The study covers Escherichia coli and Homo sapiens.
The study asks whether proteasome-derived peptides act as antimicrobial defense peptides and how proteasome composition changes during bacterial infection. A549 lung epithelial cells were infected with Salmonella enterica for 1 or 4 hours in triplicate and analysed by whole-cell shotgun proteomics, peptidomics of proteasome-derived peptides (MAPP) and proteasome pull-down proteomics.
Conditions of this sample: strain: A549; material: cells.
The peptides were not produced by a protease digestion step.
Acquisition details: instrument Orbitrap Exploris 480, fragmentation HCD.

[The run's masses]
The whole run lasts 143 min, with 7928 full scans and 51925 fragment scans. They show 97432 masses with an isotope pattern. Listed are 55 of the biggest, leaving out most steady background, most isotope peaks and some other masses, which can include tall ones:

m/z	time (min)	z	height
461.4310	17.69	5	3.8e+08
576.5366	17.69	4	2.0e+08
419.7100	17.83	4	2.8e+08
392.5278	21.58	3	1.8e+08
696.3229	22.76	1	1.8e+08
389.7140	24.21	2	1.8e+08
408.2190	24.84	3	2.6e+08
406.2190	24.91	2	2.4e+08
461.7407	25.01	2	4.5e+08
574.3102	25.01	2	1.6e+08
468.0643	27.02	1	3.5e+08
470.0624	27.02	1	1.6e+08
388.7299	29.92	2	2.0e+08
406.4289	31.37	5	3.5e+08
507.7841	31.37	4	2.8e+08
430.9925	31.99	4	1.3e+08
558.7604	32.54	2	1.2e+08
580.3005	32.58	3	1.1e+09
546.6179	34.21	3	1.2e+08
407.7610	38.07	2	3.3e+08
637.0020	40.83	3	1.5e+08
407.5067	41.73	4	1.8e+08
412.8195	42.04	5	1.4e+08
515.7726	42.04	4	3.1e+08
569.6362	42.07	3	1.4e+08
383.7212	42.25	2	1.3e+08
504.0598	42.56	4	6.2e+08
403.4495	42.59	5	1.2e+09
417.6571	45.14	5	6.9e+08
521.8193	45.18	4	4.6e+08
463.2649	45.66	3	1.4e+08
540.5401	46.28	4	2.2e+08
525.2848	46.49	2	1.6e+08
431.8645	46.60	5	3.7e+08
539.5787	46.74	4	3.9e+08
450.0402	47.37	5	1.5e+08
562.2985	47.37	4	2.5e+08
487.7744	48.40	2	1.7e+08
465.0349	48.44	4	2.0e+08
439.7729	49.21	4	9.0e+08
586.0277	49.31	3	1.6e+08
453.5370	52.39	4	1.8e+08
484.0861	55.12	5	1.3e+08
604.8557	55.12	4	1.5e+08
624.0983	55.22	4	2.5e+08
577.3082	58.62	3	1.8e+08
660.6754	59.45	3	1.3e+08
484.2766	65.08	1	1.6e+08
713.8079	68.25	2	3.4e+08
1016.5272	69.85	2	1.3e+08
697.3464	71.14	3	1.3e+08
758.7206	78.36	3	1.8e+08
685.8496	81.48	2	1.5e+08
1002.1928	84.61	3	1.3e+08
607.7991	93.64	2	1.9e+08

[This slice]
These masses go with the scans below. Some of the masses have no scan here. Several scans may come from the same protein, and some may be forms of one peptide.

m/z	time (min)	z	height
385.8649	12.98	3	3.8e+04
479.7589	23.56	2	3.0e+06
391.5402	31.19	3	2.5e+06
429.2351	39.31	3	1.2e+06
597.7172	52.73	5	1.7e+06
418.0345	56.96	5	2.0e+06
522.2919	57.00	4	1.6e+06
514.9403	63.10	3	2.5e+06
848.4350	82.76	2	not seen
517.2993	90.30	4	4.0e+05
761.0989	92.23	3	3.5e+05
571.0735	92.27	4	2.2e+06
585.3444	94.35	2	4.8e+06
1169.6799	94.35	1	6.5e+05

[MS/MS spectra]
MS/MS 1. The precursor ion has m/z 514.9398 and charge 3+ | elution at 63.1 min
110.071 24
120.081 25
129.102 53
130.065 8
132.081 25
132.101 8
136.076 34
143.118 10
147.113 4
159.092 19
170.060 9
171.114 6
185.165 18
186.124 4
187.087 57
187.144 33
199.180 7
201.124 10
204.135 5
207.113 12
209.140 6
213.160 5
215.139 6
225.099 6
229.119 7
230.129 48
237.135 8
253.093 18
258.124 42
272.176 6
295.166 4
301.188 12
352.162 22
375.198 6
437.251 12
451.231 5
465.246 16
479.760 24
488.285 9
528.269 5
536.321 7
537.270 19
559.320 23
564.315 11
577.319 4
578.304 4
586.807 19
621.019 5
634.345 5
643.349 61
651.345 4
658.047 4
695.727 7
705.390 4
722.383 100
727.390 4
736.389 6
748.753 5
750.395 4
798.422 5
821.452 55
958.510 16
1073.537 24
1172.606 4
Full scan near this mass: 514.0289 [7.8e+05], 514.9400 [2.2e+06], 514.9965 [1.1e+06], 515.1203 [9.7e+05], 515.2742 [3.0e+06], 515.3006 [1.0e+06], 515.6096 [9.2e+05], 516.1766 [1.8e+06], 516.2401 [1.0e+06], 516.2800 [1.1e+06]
Potential peptides:
* AWLVDHVYAIREA: 0.99
Protein: Serine/threonine-protein phosphatase 2A 65 kDa regulatory subunit A alpha isoform (PPP2R1A, P30153) (or a close relative)
Fragment ions:
110.071 24 [imm H]
120.081 25 [?]
129.102 53 [?]
130.065 8 [?]
132.081 25 [?]
132.101 8 [?]
136.076 34 [imm Y]
143.118 10 [?]
147.113 4 [?]
159.092 19 [imm W]
170.060 9 [?]
171.114 6 [?]
185.165 18 [LV-CO internal]
186.124 4 [?]
187.087 57 [?]
187.144 33 [?]
199.180 7 [?]
201.124 10 [?]
204.135 5 [?]
207.113 12 [?]
209.140 6 [HV-CO internal]
213.160 5 [LV internal]
215.139 6 [?]
225.099 6 [DH-CO internal]
229.119 7 [?]
230.129 48 [a2]
237.135 8 [HV internal]
253.093 18 [DH internal]
258.124 42 [b2]
272.176 6 [?]
295.166 4 [?]
301.188 12 [?]
352.162 22 [VDH internal]
375.198 6 [y3]
437.251 12 [?]
451.231 5 [VDHV internal]
465.246 16 [LVDH internal]
479.760 24 [y8 2+]
488.285 9 [y4]
528.269 5 [b9 2+]
536.321 7 [?]
537.270 19 [y9 2+]
559.320 23 [y5]
564.315 11 [?]
577.319 4 [?]
578.304 4 [?]
586.807 19 [y10 2+]
621.019 5 [?]
634.345 5 [y11-H2O 2+]
643.349 61 [y11 2+]
651.345 4 [?]
658.047 4 [?]
695.727 7 [?]
705.390 4 [?]
722.383 100 [y6]
727.390 4 [b12 2+]
736.389 6 [y12 2+]
748.753 5 [?]
750.395 4 [?]
798.422 5 [?]
821.452 55 [y7]
958.510 16 [y8]
1073.537 24 [y9]
1172.606 4 [y10]

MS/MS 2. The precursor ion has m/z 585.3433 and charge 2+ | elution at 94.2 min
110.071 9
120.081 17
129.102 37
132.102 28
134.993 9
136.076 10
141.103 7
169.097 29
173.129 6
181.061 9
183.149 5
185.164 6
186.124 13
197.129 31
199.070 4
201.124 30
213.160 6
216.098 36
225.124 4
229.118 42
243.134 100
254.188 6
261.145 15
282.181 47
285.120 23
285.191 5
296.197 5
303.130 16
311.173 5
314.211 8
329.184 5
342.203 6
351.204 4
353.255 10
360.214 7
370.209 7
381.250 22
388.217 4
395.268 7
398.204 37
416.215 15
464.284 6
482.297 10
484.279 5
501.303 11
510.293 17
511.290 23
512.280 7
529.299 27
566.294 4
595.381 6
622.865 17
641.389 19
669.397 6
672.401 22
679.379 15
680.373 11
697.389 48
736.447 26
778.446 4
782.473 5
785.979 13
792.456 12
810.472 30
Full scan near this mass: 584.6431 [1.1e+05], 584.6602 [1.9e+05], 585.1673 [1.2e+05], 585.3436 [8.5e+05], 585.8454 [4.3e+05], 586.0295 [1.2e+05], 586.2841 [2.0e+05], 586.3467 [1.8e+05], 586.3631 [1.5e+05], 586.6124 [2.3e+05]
Potential peptides:
* SQSLLPAIVEL: 0.99
Protein: Serine/threonine-protein phosphatase 2A 65 kDa regulatory subunit A alpha isoform (PPP2R1A, P30153) (or a close relative)
Fragment ions:
110.071 9 [?]
120.081 17 [?]
129.102 37 [?]
132.102 28 [y1]
134.993 9 [?]
136.076 10 [?]
141.103 7 [PA-CO internal]
169.097 29 [PA internal]
173.129 6 [SL-CO internal]
181.061 9 [?]
183.149 5 [?]
185.164 6 [IV-CO internal]
186.124 13 [?]
197.129 31 [?]
199.070 4 [b2-NH3]
201.124 30 [SL internal]
213.160 6 [IV internal]
216.098 36 [b2]
225.124 4 [?]
229.118 42 [VE internal]
243.134 100 [y2-H2O]
254.188 6 [?]
261.145 15 [y2]
282.181 47 [LPA internal]
285.120 23 [b3-H2O]
285.191 5 [?]
296.197 5 [SLL-H2O internal]
303.130 16 [b3]
311.173 5 [QSL-H2O internal]
314.211 8 [SLL internal]
329.184 5 [QSL internal]
342.203 6 [y3-H2O]
351.204 4 [?]
353.255 10 [?]
360.214 7 [y3]
370.209 7 [?]
381.250 22 [PAIV internal]
388.217 4 [a4]
395.268 7 [LLPA internal]
398.204 37 [b4-H2O]
416.215 15 [b4]
464.284 6 [?]
482.297 10 [?]
484.279 5 [?]
501.303 11 [a5]
510.293 17 [PAIVE internal]
511.290 23 [b5-H2O]
512.280 7 [?]
529.299 27 [b5]
566.294 4 [?]
595.381 6 [?]
622.865 17 [?]
641.389 19 [y6]
669.397 6 [a7]
672.401 22 [?]
679.379 15 [b7-H2O]
680.373 11 [?]
697.389 48 [b7]
736.447 26 [?]
778.446 4 [?]
782.473 5 [a8]
785.979 13 [?]
792.456 12 [b8-H2O]
810.472 30 [b8]

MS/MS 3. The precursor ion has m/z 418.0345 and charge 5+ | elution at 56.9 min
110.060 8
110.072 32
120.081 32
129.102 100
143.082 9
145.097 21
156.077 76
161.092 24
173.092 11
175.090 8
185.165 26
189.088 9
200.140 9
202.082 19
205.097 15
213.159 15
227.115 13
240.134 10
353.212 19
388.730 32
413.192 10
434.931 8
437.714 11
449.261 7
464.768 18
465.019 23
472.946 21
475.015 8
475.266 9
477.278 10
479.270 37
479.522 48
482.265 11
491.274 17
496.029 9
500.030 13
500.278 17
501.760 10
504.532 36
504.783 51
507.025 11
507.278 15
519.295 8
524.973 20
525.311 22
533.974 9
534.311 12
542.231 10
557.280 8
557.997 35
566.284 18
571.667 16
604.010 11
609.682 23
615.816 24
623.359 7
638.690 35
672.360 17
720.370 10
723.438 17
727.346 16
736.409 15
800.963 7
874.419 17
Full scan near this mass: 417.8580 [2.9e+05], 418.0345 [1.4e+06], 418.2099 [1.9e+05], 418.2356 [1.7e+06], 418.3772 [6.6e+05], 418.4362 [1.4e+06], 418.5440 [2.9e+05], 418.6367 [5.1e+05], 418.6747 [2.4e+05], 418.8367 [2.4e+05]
Potential peptides:
* ATSNLKKLVEKFGKEWAH: 0.99
Protein: Serine/threonine-protein phosphatase 2A 65 kDa regulatory subunit A alpha isoform (PPP2R1A, P30153)
Fragment ions:
110.060 8 [?]
110.072 32 [imm H]
120.081 32 [imm F]
129.102 100 [?]
143.082 9 [?]
145.097 21 [a2]
156.077 76 [y1]
161.092 24 [?]
173.092 11 [b2]
175.090 8 [?]
185.165 26 [?]
189.088 9 [?]
200.140 9 [?]
202.082 19 [?]
205.097 15 [?]
213.159 15 [?]
227.115 13 [y2]
240.134 10 [?]
353.212 19 [?]
388.730 32 [?]
413.192 10 [y3]
434.931 8 [?]
437.714 11 [y7 2+]
449.261 7 [?]
464.768 18 [?]
465.019 23 [?]
472.946 21 [b13 3+]
475.015 8 [?]
475.266 9 [?]
477.278 10 [?]
479.270 37 [?]
479.522 48 [?]
482.265 11 [?]
491.274 17 [y12 3+]
496.029 9 [?]
500.030 13 [?]
500.278 17 [?]
501.760 10 [y8 2+]
504.532 36 [?]
504.783 51 [?]
507.025 11 [?]
507.278 15 [?]
519.295 8 [?]
524.973 20 [?]
525.311 22 [?]
533.974 9 [y13 3+]
534.311 12 [b10-NH3 2+]
542.231 10 [y4]
557.280 8 [y9-H2O 2+]
557.997 35 [?]
566.284 18 [y9 2+]
571.667 16 [y14 3+]
604.010 11 [?]
609.682 23 [y15 3+]
615.816 24 [y10 2+]
623.359 7 [?]
638.690 35 [y16 3+]
672.360 17 [y11 2+]
720.370 10 [?]
723.438 17 [?]
727.346 16 [y6]
736.409 15 [y12 2+]
800.963 7 [?]
874.419 17 [y7]

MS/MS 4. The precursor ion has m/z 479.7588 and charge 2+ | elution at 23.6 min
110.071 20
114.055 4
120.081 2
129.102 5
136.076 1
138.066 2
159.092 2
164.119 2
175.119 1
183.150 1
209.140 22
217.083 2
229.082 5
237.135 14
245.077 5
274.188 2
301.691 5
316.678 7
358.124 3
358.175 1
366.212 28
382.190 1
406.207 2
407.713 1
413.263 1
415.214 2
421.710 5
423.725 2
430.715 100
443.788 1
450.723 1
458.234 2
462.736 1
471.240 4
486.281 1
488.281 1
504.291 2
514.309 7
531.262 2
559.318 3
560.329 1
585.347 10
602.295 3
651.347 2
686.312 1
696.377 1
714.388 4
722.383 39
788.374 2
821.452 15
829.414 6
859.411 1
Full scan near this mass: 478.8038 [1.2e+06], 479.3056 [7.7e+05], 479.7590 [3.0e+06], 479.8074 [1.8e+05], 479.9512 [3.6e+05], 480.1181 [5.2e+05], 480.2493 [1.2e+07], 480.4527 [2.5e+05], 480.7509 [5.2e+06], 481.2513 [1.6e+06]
Relative to scan 1, this peptide measures about 584.29 Da lighter. Recurring here: scan 1's y4, y5, y6 and y7.
Potential peptides:
* HVYAIREA: 0.99
Protein: Serine/threonine-protein phosphatase 2A 65 kDa regulatory subunit A alpha isoform (PPP2R1A, P30153) (or a close relative)
Fragment ions:
110.071 20 [imm H]
114.055 4 [?]
120.081 2 [?]
129.102 5 [?]
136.076 1 [imm Y]
138.066 2 [?]
159.092 2 [?]
164.119 2 [?]
175.119 1 [?]
183.150 1 [?]
209.140 22 [a2]
217.083 2 [?]
229.082 5 [?]
237.135 14 [b2]
245.077 5 [?]
274.188 2 [?]
301.691 5 [?]
316.678 7 [?]
358.124 3 [?]
358.175 1 [y3-NH3]
366.212 28 [?]
382.190 1 [b3-H2O]
406.207 2 [?]
407.713 1 [?]
413.263 1 [?]
415.214 2 [?]
421.710 5 [?]
423.725 2 [?]
430.715 100 [?]
443.788 1 [?]
450.723 1 [?]
458.234 2 [?]
462.736 1 [?]
471.240 4 [b4]
486.281 1 [?]
488.281 1 [y4]
504.291 2 [YAIR internal]
514.309 7 [?]
531.262 2 [?]
559.318 3 [y5]
560.329 1 [?]
585.347 10 [?]
602.295 3 [?]
651.347 2 [?]
686.312 1 [?]
696.377 1 [?]
714.388 4 [?]
722.383 39 [y6]
788.374 2 [?]
821.452 15 [y7]
829.414 6 [?]
859.411 1 [?]

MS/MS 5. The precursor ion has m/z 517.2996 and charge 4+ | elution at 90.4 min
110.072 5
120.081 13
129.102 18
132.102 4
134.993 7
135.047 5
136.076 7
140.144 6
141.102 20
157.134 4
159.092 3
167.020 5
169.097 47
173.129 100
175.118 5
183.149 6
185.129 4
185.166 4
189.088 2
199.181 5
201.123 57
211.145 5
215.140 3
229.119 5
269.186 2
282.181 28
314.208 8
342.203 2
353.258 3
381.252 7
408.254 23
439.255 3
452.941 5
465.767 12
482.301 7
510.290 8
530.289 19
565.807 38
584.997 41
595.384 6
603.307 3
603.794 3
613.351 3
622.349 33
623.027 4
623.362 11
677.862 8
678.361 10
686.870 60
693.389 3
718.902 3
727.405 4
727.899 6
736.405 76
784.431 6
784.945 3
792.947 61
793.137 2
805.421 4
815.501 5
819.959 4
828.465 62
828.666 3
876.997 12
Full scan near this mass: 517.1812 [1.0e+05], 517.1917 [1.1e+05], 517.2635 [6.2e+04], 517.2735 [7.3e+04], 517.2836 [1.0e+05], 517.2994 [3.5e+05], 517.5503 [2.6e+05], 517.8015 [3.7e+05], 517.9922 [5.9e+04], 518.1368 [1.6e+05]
Potential peptides:
* SLLPAIVELAEDAKWRVR: 0.99
Protein: Serine/threonine-protein phosphatase 2A 65 kDa regulatory subunit A alpha isoform (PPP2R1A, P30153) (or a close relative)
Fragment ions:
110.072 5 [?]
120.081 13 [?]
129.102 18 [?]
132.102 4 [?]
134.993 7 [?]
135.047 5 [?]
136.076 7 [?]
140.144 6 [?]
141.102 20 [PA-CO internal]
157.134 4 [AI-CO internal]
159.092 3 [imm W]
167.020 5 [?]
169.097 47 [PA internal]
173.129 100 [a2]
175.118 5 [y1]
183.149 6 [LP-CO internal]
185.129 4 [AI internal]
185.166 4 [?]
189.088 2 [?]
199.181 5 [?]
201.123 57 [b2]
211.145 5 [LP internal]
215.140 3 [?]
229.119 5 [VE internal]
269.186 2 [?]
282.181 28 [LPA internal]
314.208 8 [b3]
342.203 2 [IVE internal]
353.258 3 [?]
381.252 7 [PAIV internal]
408.254 23 [y6 2+]
439.255 3 [?]
452.941 5 [?]
465.767 12 [y7 2+]
482.301 7 [b5]
510.290 8 [PAIVE internal]
530.289 19 [y8 2+]
565.807 38 [y9 2+]
584.997 41 [y15 3+]
595.384 6 [b6]
603.307 3 [?]
603.794 3 [?]
613.351 3 [?]
622.349 33 [y10 2+]
623.027 4 [?]
623.362 11 [?]
677.862 8 [y11-H2O 2+]
678.361 10 [y11-NH3 2+]
686.870 60 [y11 2+]
693.389 3 [?]
718.902 3 [?]
727.405 4 [y12-H2O 2+]
727.899 6 [y12-NH3 2+]
736.405 76 [y12 2+]
784.431 6 [y13-NH3 2+]
784.945 3 [?]
792.947 61 [y13 2+]
793.137 2 [?]
805.421 4 [?]
815.501 5 [y6]
819.959 4 [y14-NH3 2+]
828.465 62 [y14 2+]
828.666 3 [?]
876.997 12 [y15 2+]

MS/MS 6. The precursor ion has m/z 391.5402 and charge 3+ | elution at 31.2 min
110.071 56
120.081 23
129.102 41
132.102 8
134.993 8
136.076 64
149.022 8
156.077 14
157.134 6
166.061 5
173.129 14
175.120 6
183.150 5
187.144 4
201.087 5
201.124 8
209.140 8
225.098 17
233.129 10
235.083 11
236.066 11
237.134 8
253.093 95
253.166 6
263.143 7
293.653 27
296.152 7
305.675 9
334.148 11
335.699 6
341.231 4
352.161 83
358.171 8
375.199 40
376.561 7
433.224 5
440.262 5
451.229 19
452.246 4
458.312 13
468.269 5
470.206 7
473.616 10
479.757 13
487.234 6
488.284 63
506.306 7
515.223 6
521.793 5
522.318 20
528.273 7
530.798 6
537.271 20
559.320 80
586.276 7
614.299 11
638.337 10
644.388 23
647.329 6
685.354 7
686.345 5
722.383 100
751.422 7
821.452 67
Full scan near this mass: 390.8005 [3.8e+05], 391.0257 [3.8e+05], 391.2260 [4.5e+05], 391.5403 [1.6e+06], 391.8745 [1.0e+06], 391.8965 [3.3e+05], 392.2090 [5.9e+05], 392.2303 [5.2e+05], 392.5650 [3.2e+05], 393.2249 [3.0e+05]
Against scan 4, this peptide measures about 214.10 Da heavier. Shared peaks include that scan's y4, y5, y6 and y7. Shifted by that mass: scan 4's b2 to 451.229 (b4 here).
Potential peptides:
* VDHVYAIREA: 0.99
Protein: Serine/threonine-protein phosphatase 2A 65 kDa regulatory subunit A alpha isoform (PPP2R1A, P30153) (or a close relative)
Fragment ions:
110.071 56 [imm H]
120.081 23 [?]
129.102 41 [?]
132.102 8 [?]
134.993 8 [?]
136.076 64 [imm Y]
149.022 8 [?]
156.077 14 [?]
157.134 6 [?]
166.061 5 [?]
173.129 14 [?]
175.120 6 [?]
183.150 5 [?]
187.144 4 [?]
201.087 5 [y2-H2O]
201.124 8 [?]
209.140 8 [HV-CO internal]
225.098 17 [DH-CO internal]
233.129 10 [?]
235.083 11 [?]
236.066 11 [?]
237.134 8 [HV internal]
253.093 95 [DH internal]
253.166 6 [?]
263.143 7 [?]
293.653 27 [?]
296.152 7 [?]
305.675 9 [?]
334.148 11 [b3-H2O]
335.699 6 [?]
341.231 4 [AIR internal]
352.161 83 [b3]
358.171 8 [y3-NH3]
375.199 40 [y3]
376.561 7 [?]
433.224 5 [b4-H2O]
440.262 5 [?]
451.229 19 [b4]
452.246 4 [?]
458.312 13 [?]
468.269 5 [?]
470.206 7 [?]
473.616 10 [?]
479.757 13 [y8 2+]
487.234 6 [?]
488.284 63 [y4]
506.306 7 [?]
515.223 6 [DHVY internal]
521.793 5 [?]
522.318 20 [?]
528.273 7 [y9-H2O 2+]
530.798 6 [?]
537.271 20 [y9 2+]
559.320 80 [y5]
586.276 7 [?]
614.299 11 [b5]
638.337 10 [?]
644.388 23 [?]
647.329 6 [?]
685.354 7 [?]
686.345 5 [?]
722.383 100 [y6]
751.422 7 [?]
821.452 67 [y7]

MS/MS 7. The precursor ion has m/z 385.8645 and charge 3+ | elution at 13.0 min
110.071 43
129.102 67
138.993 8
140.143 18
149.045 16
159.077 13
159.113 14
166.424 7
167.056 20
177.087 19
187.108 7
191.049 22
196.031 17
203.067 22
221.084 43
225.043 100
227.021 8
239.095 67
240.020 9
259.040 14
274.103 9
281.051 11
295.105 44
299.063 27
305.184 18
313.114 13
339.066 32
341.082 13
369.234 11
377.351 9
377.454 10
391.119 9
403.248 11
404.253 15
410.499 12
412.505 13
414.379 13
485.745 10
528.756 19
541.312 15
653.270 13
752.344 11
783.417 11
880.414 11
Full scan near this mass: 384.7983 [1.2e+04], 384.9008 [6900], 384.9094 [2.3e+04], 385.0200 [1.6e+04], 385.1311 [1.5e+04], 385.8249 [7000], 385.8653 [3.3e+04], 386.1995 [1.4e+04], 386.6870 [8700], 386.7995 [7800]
Potential peptides:
* VSDANQHVKSA: 0.98
Protein: Serine/threonine-protein phosphatase 2A 65 kDa regulatory subunit A alpha isoform (PPP2R1A, P30153)
Fragment ions:
110.071 43 [imm H]
129.102 67 [?]
138.993 8 [?]
140.143 18 [?]
149.045 16 [?]
159.077 13 [y2-H2O]
159.113 14 [a2]
166.424 7 [?]
167.056 20 [?]
177.087 19 [y2]
187.108 7 [b2]
191.049 22 [?]
196.031 17 [?]
203.067 22 [?]
221.084 43 [?]
225.043 100 [?]
227.021 8 [?]
239.095 67 [?]
240.020 9 [?]
259.040 14 [?]
274.103 9 [SDA internal]
281.051 11 [?]
295.105 44 [?]
299.063 27 [?]
305.184 18 [y3]
313.114 13 [?]
339.066 32 [?]
341.082 13 [?]
369.234 11 [?]
377.351 9 [?]
377.454 10 [?]
391.119 9 [?]
403.248 11 [?]
404.253 15 [y4]
410.499 12 [?]
412.505 13 [?]
414.379 13 [?]
485.745 10 [?]
528.756 19 [y10 2+]
541.312 15 [y5]
653.270 13 [?]
752.344 11 [b7]
783.417 11 [y7]
880.414 11 [?]

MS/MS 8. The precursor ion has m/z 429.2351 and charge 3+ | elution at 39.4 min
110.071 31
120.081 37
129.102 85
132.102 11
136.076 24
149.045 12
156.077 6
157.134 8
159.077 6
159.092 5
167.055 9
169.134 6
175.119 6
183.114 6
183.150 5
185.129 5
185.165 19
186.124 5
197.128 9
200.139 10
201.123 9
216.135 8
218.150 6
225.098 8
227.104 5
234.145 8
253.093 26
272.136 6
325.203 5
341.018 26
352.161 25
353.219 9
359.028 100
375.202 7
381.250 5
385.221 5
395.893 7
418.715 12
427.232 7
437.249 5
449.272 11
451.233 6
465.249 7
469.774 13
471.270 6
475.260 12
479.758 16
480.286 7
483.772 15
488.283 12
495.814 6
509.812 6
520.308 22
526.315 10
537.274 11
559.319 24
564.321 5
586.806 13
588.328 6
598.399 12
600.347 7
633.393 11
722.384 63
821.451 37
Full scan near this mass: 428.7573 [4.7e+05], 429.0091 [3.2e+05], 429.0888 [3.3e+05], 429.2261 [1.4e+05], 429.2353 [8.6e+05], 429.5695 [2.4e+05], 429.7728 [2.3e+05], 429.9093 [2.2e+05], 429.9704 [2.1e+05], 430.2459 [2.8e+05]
Against scan 6, this peptide measures about 113.08 Da heavier. Shared peaks include scan 6's y3, y4, y5, y6, y7, y8 2+ and y9 2+. Shifted by that mass: that scan's b3 to 465.249 (b4 here), b4 to 564.321 (b5 here).
Potential peptides:
* LVDHVYAIREA: 0.99
Protein: Serine/threonine-protein phosphatase 2A 65 kDa regulatory subunit A alpha isoform (PPP2R1A, P30153) (or a close relative)
Fragment ions:
110.071 31 [imm H]
120.081 37 [?]
129.102 85 [?]
132.102 11 [?]
136.076 24 [imm Y]
149.045 12 [?]
156.077 6 [?]
157.134 8 [?]
159.077 6 [?]
159.092 5 [?]
167.055 9 [?]
169.134 6 [?]
175.119 6 [?]
183.114 6 [?]
183.150 5 [?]
185.129 5 [?]
185.165 19 [a2]
186.124 5 [?]
197.128 9 [?]
200.139 10 [?]
201.123 9 [?]
216.135 8 [?]
218.150 6 [?]
225.098 8 [?]
227.104 5 [?]
234.145 8 [?]
253.093 26 [?]
272.136 6 [?]
325.203 5 [?]
341.018 26 [?]
352.161 25 [VDH internal]
353.219 9 [?]
359.028 100 [?]
375.202 7 [y3]
381.250 5 [?]
385.221 5 [?]
395.893 7 [?]
418.715 12 [?]
427.232 7 [?]
437.249 5 [a4]
449.272 11 [?]
451.233 6 [VDHV internal]
465.249 7 [b4]
469.774 13 [?]
471.270 6 [?]
475.260 12 [?]
479.758 16 [y8 2+]
480.286 7 [?]
483.772 15 [?]
488.283 12 [y4]
495.814 6 [?]
509.812 6 [?]
520.308 22 [?]
526.315 10 [?]
537.274 11 [y9 2+]
559.319 24 [y5]
564.321 5 [b5]
586.806 13 [y10 2+]
588.328 6 [?]
598.399 12 [?]
600.347 7 [?]
633.393 11 [?]
722.384 63 [y6]
821.451 37 [y7]

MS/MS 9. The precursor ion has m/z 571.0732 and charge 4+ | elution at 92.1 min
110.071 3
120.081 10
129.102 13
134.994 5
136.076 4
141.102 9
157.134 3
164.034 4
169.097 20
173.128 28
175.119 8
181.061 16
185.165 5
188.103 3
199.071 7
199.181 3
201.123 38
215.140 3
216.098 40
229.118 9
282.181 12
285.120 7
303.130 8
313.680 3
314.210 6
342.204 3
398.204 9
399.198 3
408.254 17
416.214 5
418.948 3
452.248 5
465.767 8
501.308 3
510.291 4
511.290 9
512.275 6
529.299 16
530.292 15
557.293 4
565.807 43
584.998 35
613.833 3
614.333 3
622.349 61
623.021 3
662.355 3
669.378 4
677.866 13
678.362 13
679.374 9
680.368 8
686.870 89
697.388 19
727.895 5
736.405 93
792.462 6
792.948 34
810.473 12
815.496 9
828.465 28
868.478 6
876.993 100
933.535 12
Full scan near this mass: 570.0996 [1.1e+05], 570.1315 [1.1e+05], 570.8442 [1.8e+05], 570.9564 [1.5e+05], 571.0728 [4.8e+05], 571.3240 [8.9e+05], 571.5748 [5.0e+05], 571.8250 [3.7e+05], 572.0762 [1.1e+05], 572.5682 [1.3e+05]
Compared with scan 5, this peptide measures about 215.09 Da heavier. Recurring here: that scan's y9 2+, y10 2+, y11 2+, y12 2+, y13 2+, y14 2+, y15 2+ and y15 3+. Shifted by that mass: scan 5's b2 to 416.214 (b4 here), b3 to 529.299 (b5 here), b5 to 697.388 (b7 here), b6 to 810.473 (b8 here).
Potential peptides:
* SQSLLPAIVELAEDAKWRVR: 0.99
Protein: Serine/threonine-protein phosphatase 2A 65 kDa regulatory subunit A alpha isoform (PPP2R1A, P30153) (or a close relative)
Fragment ions:
110.071 3 [?]
120.081 10 [?]
129.102 13 [?]
134.994 5 [?]
136.076 4 [?]
141.102 9 [PA-CO internal]
157.134 3 [?]
164.034 4 [?]
169.097 20 [PA internal]
173.128 28 [SL-CO internal]
175.119 8 [y1]
181.061 16 [?]
185.165 5 [?]
188.103 3 [a2]
199.071 7 [b2-NH3]
199.181 3 [?]
201.123 38 [SL internal]
215.140 3 [?]
216.098 40 [b2]
229.118 9 [VE internal]
282.181 12 [LPA internal]
285.120 7 [b3-H2O]
303.130 8 [b3]
313.680 3 [?]
314.210 6 [SLL internal]
342.204 3 [IVE internal]
398.204 9 [b4-H2O]
399.198 3 [?]
408.254 17 [y6 2+]
416.214 5 [b4]
418.948 3 [?]
452.248 5 [?]
465.767 8 [y7 2+]
501.308 3 [?]
510.291 4 [PAIVE internal]
511.290 9 [b5-H2O]
512.275 6 [b5-NH3]
529.299 16 [b5]
530.292 15 [y8 2+]
557.293 4 [y9-NH3 2+]
565.807 43 [y9 2+]
584.998 35 [y15 3+]
613.833 3 [y10-NH3 2+]
614.333 3 [y10-NH3 2+ iso1]
622.349 61 [y10 2+]
623.021 3 [?]
662.355 3 [?]
669.378 4 [?]
677.866 13 [y11-H2O 2+]
678.362 13 [y11-NH3 2+]
679.374 9 [b7-H2O]
680.368 8 [b7-NH3]
686.870 89 [y11 2+]
697.388 19 [b7]
727.895 5 [y12-NH3 2+]
736.405 93 [y12 2+]
792.462 6 [b8-H2O]
792.948 34 [y13 2+]
810.473 12 [b8]
815.496 9 [y6]
828.465 28 [y14 2+]
868.478 6 [y15-NH3 2+]
876.993 100 [y15 2+]
933.535 12 [y16 2+]

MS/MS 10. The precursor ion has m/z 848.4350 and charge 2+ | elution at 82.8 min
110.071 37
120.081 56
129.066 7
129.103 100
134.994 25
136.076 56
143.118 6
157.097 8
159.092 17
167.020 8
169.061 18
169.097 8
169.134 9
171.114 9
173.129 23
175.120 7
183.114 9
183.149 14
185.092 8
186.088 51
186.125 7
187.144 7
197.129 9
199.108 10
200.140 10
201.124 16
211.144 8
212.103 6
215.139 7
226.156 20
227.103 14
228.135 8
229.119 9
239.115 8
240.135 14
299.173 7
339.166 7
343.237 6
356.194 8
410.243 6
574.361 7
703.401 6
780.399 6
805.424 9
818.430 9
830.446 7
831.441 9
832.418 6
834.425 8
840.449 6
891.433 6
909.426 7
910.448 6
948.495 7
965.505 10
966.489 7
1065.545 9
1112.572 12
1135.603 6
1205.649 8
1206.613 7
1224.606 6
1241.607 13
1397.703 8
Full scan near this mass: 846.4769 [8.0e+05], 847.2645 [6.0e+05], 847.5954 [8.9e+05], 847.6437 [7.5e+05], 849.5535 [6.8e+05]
Potential peptides:
* GQLGVEFFDEKLNSL: 0.99
Protein: Serine/threonine-protein phosphatase 2A 65 kDa regulatory subunit A alpha isoform (PPP2R1A, P30153) (or a close relative)
Fragment ions:
110.071 37 [?]
120.081 56 [imm F]
129.066 7 [?]
129.103 100 [?]
134.994 25 [?]
136.076 56 [?]
143.118 6 [?]
157.097 8 [?]
159.092 17 [?]
167.020 8 [?]
169.061 18 [b2-NH3]
169.097 8 [?]
169.134 9 [?]
171.114 9 [?]
173.129 23 [?]
175.120 7 [?]
183.114 9 [?]
183.149 14 [?]
185.092 8 [?]
186.088 51 [b2]
186.125 7 [?]
187.144 7 [?]
197.129 9 [?]
199.108 10 [?]
200.140 10 [?]
201.124 16 [y2-H2O]
211.144 8 [?]
212.103 6 [?]
215.139 7 [?]
226.156 20 [?]
227.103 14 [?]
228.135 8 [?]
229.119 9 [?]
239.115 8 [?]
240.135 14 [?]
299.173 7 [b3]
339.166 7 [b4-NH3]
343.237 6 [?]
356.194 8 [b4]
410.243 6 [?]
574.361 7 [y5]
703.401 6 [y6]
780.399 6 [?]
805.424 9 [?]
818.430 9 [y7]
830.446 7 [?]
831.441 9 [?]
832.418 6 [?]
834.425 8 [?]
840.449 6 [?]
891.433 6 [?]
909.426 7 [?]
910.448 6 [?]
948.495 7 [?]
965.505 10 [y8]
966.489 7 [?]
1065.545 9 [?]
1112.572 12 [y9]
1135.603 6 [?]
1205.649 8 [?]
1206.613 7 [?]
1224.606 6 [y10-NH3]
1241.607 13 [y10]
1397.703 8 [y12]

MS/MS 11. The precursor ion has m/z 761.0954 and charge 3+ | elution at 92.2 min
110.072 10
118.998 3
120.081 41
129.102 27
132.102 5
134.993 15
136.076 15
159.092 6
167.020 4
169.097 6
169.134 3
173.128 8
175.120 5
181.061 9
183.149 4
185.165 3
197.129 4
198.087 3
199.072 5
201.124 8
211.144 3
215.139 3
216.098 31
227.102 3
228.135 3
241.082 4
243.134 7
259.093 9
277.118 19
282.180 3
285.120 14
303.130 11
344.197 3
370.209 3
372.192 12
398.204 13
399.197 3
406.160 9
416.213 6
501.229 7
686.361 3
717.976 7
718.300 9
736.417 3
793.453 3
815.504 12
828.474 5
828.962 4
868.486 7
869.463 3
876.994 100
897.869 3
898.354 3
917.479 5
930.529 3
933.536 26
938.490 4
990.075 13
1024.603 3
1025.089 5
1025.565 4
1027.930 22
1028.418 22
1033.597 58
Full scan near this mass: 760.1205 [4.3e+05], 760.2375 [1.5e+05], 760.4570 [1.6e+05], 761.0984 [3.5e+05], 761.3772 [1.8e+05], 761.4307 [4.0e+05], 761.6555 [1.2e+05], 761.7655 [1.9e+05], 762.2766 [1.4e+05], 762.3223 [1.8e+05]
Same neutral mass as scan 9, in a different charge state and at about the same time. Shared peaks include that scan's b3, b4, y1, y6, y12 2+, y14 2+, y15 2+ and y16 2+.
Potential peptides:
* SQSLLPAIVELAEDAKWRVR: 0.90
Protein: Serine/threonine-protein phosphatase 2A 65 kDa regulatory subunit A alpha isoform (PPP2R1A, P30153) (or a close relative)
Fragment ions:
110.072 10 [?]
118.998 3 [?]
120.081 41 [?]
129.102 27 [?]
132.102 5 [?]
134.993 15 [?]
136.076 15 [?]
159.092 6 [imm W]
167.020 4 [?]
169.097 6 [PA internal]
169.134 3 [?]
173.128 8 [SL-CO internal]
175.120 5 [y1]
181.061 9 [?]
183.149 4 [LP-CO internal]
185.165 3 [?]
197.129 4 [?]
198.087 3 [b2-H2O]
199.072 5 [b2-NH3]
201.124 8 [SL internal]
211.144 3 [LP internal]
215.139 3 [EL-CO internal]
216.098 31 [b2]
227.102 3 [?]
228.135 3 [?]
241.082 4 [?]
243.134 7 [EL internal]
259.093 9 [?]
277.118 19 [?]
282.180 3 [LPA internal]
285.120 14 [b3-H2O]
303.130 11 [b3]
344.197 3 [?]
370.209 3 [?]
372.192 12 [?]
398.204 13 [b4-H2O]
399.197 3 [?]
406.160 9 [?]
416.213 6 [b4]
501.229 7 [?]
686.361 3 [?]
717.976 7 [?]
718.300 9 [?]
736.417 3 [y12 2+]
793.453 3 [b8-NH3]
815.504 12 [y6]
828.474 5 [y14 2+]
828.962 4 [?]
868.486 7 [y15-NH3 2+]
869.463 3 [?]
876.994 100 [y15 2+]
897.869 3 [?]
898.354 3 [?]
917.479 5 [?]
930.529 3 [y7]
933.536 26 [y16 2+]
938.490 4 [?]
990.075 13 [y17 2+]
1024.603 3 [y18-H2O 2+]
1025.089 5 [y18-NH3 2+]
1025.565 4 [?]
1027.930 22 [?]
1028.418 22 [?]
1033.597 58 [y18 2+]

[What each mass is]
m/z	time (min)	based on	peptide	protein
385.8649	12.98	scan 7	VSDANQHVKSA	PPP2R1A
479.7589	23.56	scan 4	HVYAIREA	PPP2R1A (or a close relative)
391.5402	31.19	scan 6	VDHVYAIREA	PPP2R1A (or a close relative)
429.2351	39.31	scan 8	LVDHVYAIREA	PPP2R1A (or a close relative)
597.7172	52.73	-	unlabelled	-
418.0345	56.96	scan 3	ATSNLKKLVEKFGKEWAH	PPP2R1A
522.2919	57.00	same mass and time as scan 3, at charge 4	ATSNLKKLVEKFGKEWAH	PPP2R1A
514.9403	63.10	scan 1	AWLVDHVYAIREA	PPP2R1A (or a close relative)
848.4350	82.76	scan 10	GQLGVEFFDEKLNSL	PPP2R1A (or a close relative)
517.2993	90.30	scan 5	SLLPAIVELAEDAKWRVR	PPP2R1A (or a close relative)
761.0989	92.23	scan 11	SQSLLPAIVELAEDAKWRVR	PPP2R1A (or a close relative)
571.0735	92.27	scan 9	SQSLLPAIVELAEDAKWRVR	PPP2R1A (or a close relative)
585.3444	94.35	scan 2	SQSLLPAIVEL	PPP2R1A (or a close relative)
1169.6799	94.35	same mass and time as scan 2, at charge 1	SQSLLPAIVEL	PPP2R1A (or a close relative)

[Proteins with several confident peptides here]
- Scans 1, 2, 3, 4, 5, 6, 7, 8, 9, 10 and 11: 10 peptides of Serine/threonine-protein phosphatase 2A 65 kDa regulatory subunit A alpha isoform (PPP2R1A, P30153). These scans cover residues 334-344, 401-420, 432-446 and 449-479 of its 589 residues. 8 of the peptides could also come from a close relative.